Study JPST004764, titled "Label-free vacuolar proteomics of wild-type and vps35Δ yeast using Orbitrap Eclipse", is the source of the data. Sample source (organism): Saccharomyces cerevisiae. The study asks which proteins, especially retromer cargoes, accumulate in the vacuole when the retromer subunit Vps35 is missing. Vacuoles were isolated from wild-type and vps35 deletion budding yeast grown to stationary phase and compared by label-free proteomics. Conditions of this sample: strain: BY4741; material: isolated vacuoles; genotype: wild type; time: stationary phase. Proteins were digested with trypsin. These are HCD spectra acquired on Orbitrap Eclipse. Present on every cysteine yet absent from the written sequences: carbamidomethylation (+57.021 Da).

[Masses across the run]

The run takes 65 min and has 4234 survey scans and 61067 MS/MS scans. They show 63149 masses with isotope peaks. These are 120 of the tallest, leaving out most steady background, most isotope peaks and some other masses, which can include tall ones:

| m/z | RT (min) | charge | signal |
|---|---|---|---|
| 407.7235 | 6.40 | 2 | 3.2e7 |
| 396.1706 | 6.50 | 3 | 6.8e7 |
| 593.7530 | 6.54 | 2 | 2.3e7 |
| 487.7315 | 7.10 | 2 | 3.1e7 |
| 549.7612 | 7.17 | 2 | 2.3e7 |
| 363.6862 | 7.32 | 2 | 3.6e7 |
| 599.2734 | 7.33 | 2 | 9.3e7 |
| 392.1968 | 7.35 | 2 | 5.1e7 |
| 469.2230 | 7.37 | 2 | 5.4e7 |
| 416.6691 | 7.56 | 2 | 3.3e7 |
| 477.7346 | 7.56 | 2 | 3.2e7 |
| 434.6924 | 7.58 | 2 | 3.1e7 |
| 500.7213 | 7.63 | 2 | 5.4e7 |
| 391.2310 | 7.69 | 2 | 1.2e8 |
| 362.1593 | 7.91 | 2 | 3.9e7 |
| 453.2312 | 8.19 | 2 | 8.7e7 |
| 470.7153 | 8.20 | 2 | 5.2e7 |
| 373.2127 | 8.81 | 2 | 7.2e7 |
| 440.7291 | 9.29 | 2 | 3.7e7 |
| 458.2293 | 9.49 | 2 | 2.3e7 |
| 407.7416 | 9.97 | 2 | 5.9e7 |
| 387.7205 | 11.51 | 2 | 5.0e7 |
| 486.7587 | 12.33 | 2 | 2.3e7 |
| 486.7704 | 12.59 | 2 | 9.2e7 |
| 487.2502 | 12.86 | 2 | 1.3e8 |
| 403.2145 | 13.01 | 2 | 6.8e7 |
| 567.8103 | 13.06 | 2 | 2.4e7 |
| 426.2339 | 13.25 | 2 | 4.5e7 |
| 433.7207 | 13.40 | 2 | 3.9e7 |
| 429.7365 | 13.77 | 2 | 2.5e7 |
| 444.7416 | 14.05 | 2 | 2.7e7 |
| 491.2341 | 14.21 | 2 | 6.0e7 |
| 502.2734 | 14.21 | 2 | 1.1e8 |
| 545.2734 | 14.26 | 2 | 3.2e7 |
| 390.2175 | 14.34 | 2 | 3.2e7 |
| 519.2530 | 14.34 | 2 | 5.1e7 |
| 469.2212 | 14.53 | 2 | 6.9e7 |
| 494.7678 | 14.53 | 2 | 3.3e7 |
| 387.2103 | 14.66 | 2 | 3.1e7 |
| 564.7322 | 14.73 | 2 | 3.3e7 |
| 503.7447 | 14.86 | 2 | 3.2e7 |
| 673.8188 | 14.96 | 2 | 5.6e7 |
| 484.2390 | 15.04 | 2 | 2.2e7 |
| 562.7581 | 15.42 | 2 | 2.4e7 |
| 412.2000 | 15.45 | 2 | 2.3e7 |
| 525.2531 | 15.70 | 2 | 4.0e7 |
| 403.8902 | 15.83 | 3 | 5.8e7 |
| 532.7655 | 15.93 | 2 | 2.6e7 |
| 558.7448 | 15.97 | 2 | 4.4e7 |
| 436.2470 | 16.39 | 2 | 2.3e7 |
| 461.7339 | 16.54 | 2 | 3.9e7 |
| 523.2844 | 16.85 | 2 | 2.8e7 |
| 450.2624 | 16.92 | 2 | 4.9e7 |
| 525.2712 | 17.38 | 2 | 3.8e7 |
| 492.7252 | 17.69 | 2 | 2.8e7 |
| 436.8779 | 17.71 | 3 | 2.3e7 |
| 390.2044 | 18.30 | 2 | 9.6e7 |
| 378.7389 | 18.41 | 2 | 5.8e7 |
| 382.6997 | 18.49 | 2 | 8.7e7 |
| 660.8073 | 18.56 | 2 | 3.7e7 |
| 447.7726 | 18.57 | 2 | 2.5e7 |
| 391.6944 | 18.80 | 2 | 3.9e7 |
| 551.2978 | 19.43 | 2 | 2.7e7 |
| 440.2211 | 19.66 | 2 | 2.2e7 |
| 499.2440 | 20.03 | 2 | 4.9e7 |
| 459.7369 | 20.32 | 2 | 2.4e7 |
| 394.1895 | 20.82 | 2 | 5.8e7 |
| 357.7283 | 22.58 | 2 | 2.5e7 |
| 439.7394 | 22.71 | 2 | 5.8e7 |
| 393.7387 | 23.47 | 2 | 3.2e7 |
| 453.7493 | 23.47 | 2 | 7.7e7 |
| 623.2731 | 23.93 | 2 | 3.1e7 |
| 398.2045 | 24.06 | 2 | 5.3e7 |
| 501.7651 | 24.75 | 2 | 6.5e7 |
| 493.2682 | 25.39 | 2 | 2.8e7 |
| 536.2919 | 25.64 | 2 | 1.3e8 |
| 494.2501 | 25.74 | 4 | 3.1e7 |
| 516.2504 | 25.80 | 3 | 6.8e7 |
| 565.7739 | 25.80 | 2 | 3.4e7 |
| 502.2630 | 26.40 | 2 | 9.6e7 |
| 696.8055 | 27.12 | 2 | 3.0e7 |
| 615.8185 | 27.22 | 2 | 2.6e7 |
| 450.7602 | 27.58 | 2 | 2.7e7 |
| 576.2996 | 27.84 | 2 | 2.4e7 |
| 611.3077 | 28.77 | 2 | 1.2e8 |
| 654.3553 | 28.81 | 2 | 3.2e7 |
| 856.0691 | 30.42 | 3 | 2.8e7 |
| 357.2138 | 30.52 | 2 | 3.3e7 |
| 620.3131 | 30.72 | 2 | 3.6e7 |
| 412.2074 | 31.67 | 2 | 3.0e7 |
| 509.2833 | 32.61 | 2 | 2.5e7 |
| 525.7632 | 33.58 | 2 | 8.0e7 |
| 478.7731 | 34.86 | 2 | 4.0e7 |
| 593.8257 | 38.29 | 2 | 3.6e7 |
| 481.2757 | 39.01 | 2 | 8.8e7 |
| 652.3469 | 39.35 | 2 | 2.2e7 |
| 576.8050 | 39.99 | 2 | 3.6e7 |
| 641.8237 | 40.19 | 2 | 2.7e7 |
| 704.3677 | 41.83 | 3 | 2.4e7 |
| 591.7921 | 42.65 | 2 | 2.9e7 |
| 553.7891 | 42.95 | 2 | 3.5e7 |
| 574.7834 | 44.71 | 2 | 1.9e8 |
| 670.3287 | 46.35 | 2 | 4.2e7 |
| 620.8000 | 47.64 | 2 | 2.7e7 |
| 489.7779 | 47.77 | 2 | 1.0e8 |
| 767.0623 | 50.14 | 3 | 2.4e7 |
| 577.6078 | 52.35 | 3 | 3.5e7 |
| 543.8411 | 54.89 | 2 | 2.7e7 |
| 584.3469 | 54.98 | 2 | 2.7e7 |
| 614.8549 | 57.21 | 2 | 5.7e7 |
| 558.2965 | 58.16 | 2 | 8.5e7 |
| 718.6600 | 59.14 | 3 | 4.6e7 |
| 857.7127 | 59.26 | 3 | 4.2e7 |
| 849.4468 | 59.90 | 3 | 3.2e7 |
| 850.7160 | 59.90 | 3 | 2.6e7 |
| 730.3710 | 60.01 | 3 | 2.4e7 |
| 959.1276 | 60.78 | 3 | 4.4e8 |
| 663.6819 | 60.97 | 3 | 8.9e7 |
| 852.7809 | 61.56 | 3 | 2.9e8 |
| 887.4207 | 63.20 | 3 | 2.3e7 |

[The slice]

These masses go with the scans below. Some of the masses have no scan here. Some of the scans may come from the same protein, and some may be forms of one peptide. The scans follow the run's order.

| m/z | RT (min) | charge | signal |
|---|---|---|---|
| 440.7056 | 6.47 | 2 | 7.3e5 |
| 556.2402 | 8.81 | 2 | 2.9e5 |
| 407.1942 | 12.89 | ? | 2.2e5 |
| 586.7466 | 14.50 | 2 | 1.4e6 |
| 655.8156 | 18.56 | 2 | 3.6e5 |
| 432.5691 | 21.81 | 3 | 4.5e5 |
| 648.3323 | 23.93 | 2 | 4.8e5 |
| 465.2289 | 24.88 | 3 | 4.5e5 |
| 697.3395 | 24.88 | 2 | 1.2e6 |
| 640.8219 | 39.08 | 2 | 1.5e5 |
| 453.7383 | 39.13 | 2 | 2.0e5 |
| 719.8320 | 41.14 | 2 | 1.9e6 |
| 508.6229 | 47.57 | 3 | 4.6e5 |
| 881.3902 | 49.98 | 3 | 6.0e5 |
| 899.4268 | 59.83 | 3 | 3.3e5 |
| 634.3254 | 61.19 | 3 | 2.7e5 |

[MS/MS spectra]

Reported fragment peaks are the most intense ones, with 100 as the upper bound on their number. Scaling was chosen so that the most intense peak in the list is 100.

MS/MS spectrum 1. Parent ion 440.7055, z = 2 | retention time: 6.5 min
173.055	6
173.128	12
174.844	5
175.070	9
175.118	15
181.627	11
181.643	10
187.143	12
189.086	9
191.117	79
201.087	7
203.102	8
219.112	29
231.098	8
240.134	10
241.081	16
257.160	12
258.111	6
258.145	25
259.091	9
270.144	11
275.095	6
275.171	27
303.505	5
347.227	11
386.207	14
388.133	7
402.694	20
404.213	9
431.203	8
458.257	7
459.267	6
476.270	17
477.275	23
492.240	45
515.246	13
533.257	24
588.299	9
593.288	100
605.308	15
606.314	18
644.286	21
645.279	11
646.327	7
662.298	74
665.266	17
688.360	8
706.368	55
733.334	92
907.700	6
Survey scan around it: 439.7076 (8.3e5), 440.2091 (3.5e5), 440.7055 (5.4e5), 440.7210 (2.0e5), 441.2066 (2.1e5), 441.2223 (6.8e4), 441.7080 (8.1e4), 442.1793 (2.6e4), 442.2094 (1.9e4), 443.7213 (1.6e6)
Best hit: FAEEEQK (99%)
Protein: Tricalbin-1 (TCB1, Q12466)
Explained peaks: 275.171: y2; 404.213: y3; 533.257: y4; 662.298: y5; 733.334: y6; 219.112: b2; 257.160: y2-H2O; 258.145: y2-NH3; 386.207: y3-H2O; 515.246: y4-H2O; 644.286: y5-H2O; 191.117: a2; 201.087: int(AE); 231.098: int(EE-CO); 241.081: int(EE-H2O); 259.091: int(EE); 388.133: int(EEE)

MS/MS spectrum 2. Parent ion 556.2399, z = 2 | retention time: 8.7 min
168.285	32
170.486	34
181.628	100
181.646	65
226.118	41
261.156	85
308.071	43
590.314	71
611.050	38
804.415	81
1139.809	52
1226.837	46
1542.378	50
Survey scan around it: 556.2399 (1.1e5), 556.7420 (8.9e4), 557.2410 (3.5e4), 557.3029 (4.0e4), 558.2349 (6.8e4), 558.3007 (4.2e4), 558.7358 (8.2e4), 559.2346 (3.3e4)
Best hit: CM[Oxidation]DVETVNK (65%)
Protein: Tricalbin-1 (TCB1, Q12466), if the peptide is right
Explained peaks: 261.156: y2; 590.314: y5; 804.415: y7; 308.071: b2

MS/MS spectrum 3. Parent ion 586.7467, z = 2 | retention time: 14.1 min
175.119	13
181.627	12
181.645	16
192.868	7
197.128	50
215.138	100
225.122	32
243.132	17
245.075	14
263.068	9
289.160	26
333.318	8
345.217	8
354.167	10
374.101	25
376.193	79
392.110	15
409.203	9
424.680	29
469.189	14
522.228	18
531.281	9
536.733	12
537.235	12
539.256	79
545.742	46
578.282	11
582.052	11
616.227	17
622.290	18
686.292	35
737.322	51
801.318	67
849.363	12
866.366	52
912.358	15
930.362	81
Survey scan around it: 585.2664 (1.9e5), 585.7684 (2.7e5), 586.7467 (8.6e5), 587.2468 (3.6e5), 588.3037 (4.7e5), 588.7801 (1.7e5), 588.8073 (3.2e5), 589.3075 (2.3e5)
Best hit: ELEDM[Oxidation]YSNR (99%)
Protein: Tricalbin-1 (TCB1, Q12466)
Explained peaks: 175.119: y1; 289.160: y2; 376.193: y3; 539.256: y4; 686.292: y5; 801.318: y6; 930.362: y7; 522.228: y8++; 243.132: b2; 622.290: y5-CH4SO; 737.322: y6-CH4SO; 866.366: y7-CH4SO; 912.358: y7-H2O; 225.122: b2-H2O; 354.167: b3-H2O; 469.189: b4-H2O; 616.227: b5-H2O; 215.138: a2; 245.075: int(ED); 263.068: int(DM[Oxidation]); 374.101: int(EDM[Oxidation]-H2O); 392.110: int(EDM[Oxidation])

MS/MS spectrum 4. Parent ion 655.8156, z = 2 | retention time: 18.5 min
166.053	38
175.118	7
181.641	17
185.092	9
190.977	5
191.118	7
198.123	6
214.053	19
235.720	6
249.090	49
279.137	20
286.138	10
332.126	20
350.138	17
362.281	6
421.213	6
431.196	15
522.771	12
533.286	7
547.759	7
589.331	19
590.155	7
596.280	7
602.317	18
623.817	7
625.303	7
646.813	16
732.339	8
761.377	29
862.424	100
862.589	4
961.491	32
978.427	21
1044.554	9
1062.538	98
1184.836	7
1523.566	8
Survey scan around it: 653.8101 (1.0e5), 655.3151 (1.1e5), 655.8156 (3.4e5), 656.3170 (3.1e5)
Best hit: TM[Oxidation]TVTGDTLAER (99%)
Protein: Dihydroxy-acid dehydratase, mitochondrial (ILV3, P39522)
Explained peaks: 175.118: y1; 589.331: y5; 761.377: y7; 862.424: y8; 961.491: y9; 1062.538: y10; 249.090: b2; 350.138: b3; 522.771: y10-H2O++; 596.280: y11-H2O++; 185.092: b2-CH4SO; 286.138: b3-CH4SO; 332.126: b3-H2O; 431.196: b4-H2O; 623.817: parent-CH4SO++; 646.813: parent-H2O++

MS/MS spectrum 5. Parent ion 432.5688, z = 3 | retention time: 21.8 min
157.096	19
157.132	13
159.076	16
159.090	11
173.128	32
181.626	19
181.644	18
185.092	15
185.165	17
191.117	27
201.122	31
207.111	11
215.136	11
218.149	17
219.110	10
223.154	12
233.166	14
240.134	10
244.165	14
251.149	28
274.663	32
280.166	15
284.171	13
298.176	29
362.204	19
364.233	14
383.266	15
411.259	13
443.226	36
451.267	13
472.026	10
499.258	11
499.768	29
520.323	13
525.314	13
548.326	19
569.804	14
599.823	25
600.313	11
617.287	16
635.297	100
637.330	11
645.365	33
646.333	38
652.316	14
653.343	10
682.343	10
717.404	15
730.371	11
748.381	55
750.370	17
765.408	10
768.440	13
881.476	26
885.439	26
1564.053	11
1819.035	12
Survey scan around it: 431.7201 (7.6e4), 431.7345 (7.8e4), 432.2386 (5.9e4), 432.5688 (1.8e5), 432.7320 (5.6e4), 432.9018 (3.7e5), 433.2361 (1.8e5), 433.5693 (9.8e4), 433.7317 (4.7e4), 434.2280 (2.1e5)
Best hit: PSILHLSGEGSAK (99%)
Protein: Tricalbin-1 (TCB1, Q12466)
Explained peaks: 218.149: y2; 362.204: y4; 635.297: y7; 748.381: y8; 885.439: y9; 443.226: y9++; 499.768: y10++; 599.823: y12++; 185.092: b2; 298.176: b3; 411.259: b4; 548.326: b5; 274.663: b5++; 201.122: y2-NH3; 617.287: y7-H2O; 730.371: y8-H2O; 280.166: b3-H2O; 157.096: a2; 383.266: a4; 520.323: a5; 159.076: int(SA); 223.154: int(LH-CO); 251.149: int(LH); 364.233: int(ILH); 451.267: int(SILH)

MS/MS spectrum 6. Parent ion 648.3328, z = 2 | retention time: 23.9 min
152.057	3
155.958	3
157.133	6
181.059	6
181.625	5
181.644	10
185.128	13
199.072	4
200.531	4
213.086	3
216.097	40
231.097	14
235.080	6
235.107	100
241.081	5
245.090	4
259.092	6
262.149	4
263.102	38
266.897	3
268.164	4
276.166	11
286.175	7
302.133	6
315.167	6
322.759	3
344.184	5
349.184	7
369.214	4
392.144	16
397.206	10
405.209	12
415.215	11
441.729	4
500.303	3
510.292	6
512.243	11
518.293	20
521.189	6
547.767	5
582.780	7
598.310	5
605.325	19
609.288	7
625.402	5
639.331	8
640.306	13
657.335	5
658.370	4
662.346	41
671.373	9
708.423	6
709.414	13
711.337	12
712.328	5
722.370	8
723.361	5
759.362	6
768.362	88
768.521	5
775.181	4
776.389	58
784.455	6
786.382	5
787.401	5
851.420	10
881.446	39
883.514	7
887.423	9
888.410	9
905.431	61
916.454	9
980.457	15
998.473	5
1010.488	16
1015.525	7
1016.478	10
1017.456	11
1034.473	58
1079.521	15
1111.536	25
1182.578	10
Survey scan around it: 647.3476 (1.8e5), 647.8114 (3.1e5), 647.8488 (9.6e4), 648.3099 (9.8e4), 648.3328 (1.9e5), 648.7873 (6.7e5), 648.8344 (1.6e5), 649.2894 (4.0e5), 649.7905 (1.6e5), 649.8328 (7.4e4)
Best hit: no peptide assigned
Seems to contain ions of: SQVEELSEM[Oxidation]VK/2 at m/z 647.81, with 216.097: b2; 315.167: b3; 609.288: y5; 722.370: y6; 851.420: y7; 980.457: y8

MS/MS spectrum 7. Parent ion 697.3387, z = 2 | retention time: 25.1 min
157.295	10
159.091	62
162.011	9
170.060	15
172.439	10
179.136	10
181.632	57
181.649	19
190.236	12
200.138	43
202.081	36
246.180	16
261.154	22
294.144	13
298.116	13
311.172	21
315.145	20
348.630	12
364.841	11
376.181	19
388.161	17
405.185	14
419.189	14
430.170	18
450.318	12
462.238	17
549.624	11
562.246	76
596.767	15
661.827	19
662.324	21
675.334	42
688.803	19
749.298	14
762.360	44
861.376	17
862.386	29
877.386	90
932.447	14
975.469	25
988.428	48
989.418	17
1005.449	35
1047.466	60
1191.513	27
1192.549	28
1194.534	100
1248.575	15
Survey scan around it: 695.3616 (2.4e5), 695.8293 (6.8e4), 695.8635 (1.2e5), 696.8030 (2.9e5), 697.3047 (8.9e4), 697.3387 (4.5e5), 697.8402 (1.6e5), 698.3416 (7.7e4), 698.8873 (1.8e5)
Best hit: AKFDQEWNEVK (99%)
Protein: Tricalbin-1 (TCB1, Q12466)
Explained peaks: 246.180: y2; 675.334: y5; 932.447: y7; 1047.466: y8; 1194.534: y9; 661.827: y10++; 200.138: b2; 462.238: b4; 430.170: int(EWN); 159.091: Imm-W; 662.324: y10++ iso1

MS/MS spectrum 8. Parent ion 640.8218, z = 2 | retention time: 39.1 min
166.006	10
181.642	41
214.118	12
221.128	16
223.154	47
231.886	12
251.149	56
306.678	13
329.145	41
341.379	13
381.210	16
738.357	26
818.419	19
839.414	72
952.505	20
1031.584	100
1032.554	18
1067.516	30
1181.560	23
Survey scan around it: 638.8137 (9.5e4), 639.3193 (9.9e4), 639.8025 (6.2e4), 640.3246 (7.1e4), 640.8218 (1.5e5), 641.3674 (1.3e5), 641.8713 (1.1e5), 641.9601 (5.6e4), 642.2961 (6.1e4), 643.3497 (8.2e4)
Best hit: VNDITDLEFSK (99%)
Protein: Nucleoporin NUP82 (NUP82, P40368)
Explained peaks: 381.210: y3; 738.357: y6; 839.414: y7; 952.505: y8; 1067.516: y9; 1181.560: y10; 214.118: b2; 329.145: b3

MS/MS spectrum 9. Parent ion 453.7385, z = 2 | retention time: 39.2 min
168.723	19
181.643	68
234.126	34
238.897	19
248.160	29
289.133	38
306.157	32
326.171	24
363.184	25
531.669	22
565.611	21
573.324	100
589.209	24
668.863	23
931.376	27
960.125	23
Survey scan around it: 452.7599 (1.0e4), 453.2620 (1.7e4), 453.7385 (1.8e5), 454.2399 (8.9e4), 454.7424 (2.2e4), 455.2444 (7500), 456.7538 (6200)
Best hit: WFPIDTK (95%)
Protein: Tricalbin-1 (TCB1, Q12466)
Explained peaks: 248.160: y2; 363.184: y3; 573.324: y5; 306.157: a2; 326.171: int(PID)

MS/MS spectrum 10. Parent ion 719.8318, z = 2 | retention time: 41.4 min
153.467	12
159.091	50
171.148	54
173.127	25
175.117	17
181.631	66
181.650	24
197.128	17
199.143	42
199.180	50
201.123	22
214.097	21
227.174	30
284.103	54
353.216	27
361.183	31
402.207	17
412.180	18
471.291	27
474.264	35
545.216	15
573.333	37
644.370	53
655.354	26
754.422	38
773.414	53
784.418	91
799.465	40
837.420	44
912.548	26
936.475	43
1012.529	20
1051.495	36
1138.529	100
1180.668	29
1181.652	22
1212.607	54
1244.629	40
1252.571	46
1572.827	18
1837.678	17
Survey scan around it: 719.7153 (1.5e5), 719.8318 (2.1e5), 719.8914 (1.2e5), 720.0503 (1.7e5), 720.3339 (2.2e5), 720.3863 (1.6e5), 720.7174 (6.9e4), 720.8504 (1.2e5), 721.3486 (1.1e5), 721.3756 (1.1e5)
Best hit: WNSDYEAVIADR (99%)
Protein: Tricalbin-1 (TCB1, Q12466)
Explained peaks: 175.117: y1; 361.183: y3; 474.264: y4; 573.333: y5; 644.370: y6; 773.414: y7; 936.475: y8; 1051.495: y9; 1138.529: y10; 1252.571: y11; 284.103: b2-NH3; 159.091: Imm-W
Probable co-eluting peptide: LIAELDPSEPNLK/2 at m/z 719.89, with 227.174: b2; 471.291: y4; 784.418: y7; 1012.529: y9; 1212.607: y11

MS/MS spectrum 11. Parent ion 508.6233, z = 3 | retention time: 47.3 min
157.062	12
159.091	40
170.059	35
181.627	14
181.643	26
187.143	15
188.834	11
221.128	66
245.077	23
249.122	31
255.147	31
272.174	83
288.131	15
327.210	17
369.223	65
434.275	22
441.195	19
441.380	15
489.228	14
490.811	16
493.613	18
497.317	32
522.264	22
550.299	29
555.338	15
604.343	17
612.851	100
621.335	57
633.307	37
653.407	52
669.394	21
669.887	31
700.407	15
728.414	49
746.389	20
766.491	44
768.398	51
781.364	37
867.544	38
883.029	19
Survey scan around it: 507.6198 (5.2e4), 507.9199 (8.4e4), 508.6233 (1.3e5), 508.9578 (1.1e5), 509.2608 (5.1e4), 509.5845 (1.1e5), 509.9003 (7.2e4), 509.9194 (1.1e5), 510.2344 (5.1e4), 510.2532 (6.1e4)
Best hit: WIDELTLGVKPPR (99%)
Protein: Tricalbin-1 (TCB1, Q12466)
Explained peaks: 272.174: y2; 369.223: y3; 497.317: y4; 653.407: y6; 327.210: y6++; 766.491: y7; 867.544: y8; 434.275: y8++; 490.811: y9++; 555.338: y10++; 612.851: y11++; 669.394: y12++; 255.147: y2-NH3; 604.343: y11-NH3++; 245.077: int(DE); 159.091: Imm-W

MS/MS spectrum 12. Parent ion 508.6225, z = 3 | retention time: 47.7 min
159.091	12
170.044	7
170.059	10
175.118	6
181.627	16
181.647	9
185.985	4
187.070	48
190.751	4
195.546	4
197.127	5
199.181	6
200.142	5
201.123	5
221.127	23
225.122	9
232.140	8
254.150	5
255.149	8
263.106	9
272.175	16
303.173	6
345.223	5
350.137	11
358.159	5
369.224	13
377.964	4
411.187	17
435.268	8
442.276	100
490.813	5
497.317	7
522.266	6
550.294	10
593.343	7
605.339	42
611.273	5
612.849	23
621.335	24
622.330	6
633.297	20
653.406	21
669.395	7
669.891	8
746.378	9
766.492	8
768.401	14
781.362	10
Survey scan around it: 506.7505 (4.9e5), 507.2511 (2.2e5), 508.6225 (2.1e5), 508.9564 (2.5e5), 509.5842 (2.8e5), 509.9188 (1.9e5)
The same precursor as scan 11 and at about the same time. Recurring here: scan 11's y2, y3, y4, y6, y7, y9++, y11++ and y12++.
Best hit: WIDELTLGVKPPR (99%)
Protein: Tricalbin-1 (TCB1, Q12466)
Explained peaks: 175.118: y1; 272.175: y2; 369.224: y3; 497.317: y4; 653.406: y6; 766.492: y7; 490.813: y9++; 612.849: y11++; 669.395: y12++; 255.149: y2-NH3; 358.159: int(IDE); 159.091: Imm-W; 669.891: y12++ iso1

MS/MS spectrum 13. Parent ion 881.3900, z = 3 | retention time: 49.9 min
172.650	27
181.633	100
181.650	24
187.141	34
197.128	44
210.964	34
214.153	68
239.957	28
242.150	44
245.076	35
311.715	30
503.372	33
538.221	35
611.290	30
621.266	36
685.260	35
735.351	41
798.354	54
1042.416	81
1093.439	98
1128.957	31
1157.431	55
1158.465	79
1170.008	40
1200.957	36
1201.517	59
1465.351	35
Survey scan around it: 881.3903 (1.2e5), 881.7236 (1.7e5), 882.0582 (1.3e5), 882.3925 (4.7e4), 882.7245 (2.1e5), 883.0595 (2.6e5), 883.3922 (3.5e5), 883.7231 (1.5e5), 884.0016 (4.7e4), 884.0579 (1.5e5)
Best hit: QIGGWEDKDELTLDDELM[Oxidation]DM[Oxidation]TR (90%)
Protein: Tricalbin-1 (TCB1, Q12466)
Explained peaks: 538.221: y4; 685.260: y5; 798.354: y6; 1042.416: y8; 1157.431: y9; 242.150: b2; 621.266: y5-CH4SO; 1093.439: y9-CH4SO; 214.153: a2

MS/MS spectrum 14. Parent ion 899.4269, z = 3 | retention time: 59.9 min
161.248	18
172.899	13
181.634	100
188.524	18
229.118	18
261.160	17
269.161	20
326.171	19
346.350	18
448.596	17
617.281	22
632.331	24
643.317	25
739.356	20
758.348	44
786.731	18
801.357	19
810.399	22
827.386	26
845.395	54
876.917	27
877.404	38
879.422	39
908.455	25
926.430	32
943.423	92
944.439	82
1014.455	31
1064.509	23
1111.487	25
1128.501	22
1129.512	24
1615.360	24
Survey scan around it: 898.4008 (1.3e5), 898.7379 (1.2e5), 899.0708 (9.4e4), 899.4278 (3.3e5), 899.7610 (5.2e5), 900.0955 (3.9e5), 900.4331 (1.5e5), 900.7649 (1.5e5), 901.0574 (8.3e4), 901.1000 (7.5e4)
Best hit: VEGTTELDVPVEGLENAGQDGGM[Oxidation]LHL (90%)
Protein: Tricalbin-1 (TCB1, Q12466)
Explained peaks: 269.161: y2; 643.317: y6; 758.348: y7; 943.423: y9; 1014.455: y10; 1128.501: y11; 876.917: y17++; 926.430: y18++; 229.118: b2; 617.281: b6; 845.395: b8; 944.439: b9; 879.422: y9-CH4SO; 1064.509: y11-CH4SO; 1111.487: y11-NH3; 827.386: b8-H2O; 326.171: int(PVE); 1129.512: y11 iso1

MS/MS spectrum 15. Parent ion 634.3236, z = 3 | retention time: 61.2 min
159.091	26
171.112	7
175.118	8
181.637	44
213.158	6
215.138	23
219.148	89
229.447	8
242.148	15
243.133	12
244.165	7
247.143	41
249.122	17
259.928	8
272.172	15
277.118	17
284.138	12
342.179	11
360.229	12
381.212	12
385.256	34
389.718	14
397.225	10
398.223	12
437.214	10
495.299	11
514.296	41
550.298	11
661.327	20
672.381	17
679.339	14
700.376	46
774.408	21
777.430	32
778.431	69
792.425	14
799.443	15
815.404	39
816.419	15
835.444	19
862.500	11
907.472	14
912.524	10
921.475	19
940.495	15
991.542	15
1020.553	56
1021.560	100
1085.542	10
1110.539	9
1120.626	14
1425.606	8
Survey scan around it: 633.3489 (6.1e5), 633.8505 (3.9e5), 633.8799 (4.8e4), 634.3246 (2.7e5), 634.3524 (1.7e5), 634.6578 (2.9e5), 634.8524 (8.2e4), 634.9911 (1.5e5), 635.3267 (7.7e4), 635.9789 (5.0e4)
Best hit: EILGHEIFFDWELPR (99%)
Protein: Isocitrate lyase (ICL1, P28240)
Explained peaks: 175.118: y1; 272.172: y2; 385.256: y3; 514.296: y4; 700.376: y5; 815.404: y6; 243.133: b2; 550.298: b5; 679.339: b6; 792.425: b7; 342.179: y5-NH3++; 661.327: b6-H2O; 774.408: b7-H2O; 921.475: b8-H2O; 215.138: a2; 437.214: int(LGHE); 159.091: Imm-W

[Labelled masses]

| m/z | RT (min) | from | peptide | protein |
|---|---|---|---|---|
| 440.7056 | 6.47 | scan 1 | FAEEEQK | TCB1 |
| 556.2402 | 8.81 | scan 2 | CM[Oxidation]DVETVNK (uncertain) | TCB1, if the peptide is right |
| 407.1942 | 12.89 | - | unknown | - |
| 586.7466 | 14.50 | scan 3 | ELEDM[Oxidation]YSNR | TCB1 |
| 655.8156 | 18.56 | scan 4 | TM[Oxidation]TVTGDTLAER | ILV3 |
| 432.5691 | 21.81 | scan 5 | PSILHLSGEGSAK | TCB1 |
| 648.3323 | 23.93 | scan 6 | unknown | - |
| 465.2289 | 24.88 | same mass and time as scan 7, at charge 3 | AKFDQEWNEVK | TCB1 |
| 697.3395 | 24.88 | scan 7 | AKFDQEWNEVK | TCB1 |
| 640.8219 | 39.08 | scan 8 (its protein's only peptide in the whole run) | VNDITDLEFSK | NUP82 (rests on one peptide) |
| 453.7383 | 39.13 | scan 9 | WFPIDTK | TCB1 |
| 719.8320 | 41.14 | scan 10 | WNSDYEAVIADR | TCB1 |
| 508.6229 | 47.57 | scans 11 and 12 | WIDELTLGVKPPR | TCB1 |
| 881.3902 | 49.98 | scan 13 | QIGGWEDKDELTLDDELM[Oxidation]DM[Oxidation]TR | TCB1 |
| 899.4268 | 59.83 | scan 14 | VEGTTELDVPVEGLENAGQDGGM[Oxidation]LHL | TCB1 |
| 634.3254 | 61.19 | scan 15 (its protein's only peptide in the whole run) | EILGHEIFFDWELPR | ICL1 (rests on one peptide) |

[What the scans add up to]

- Scans 1, 3, 5, 7, 9, 10, 11, 12, 13 and 14: 9 peptides of Tricalbin-1 (TCB1, Q12466). These scans cover residues 70-91, 220-232, 541-547, 575-586, 829-848, 955-967, 974-980 and 1086-1111 of its 1186 residues. Scan 2 may belong here too.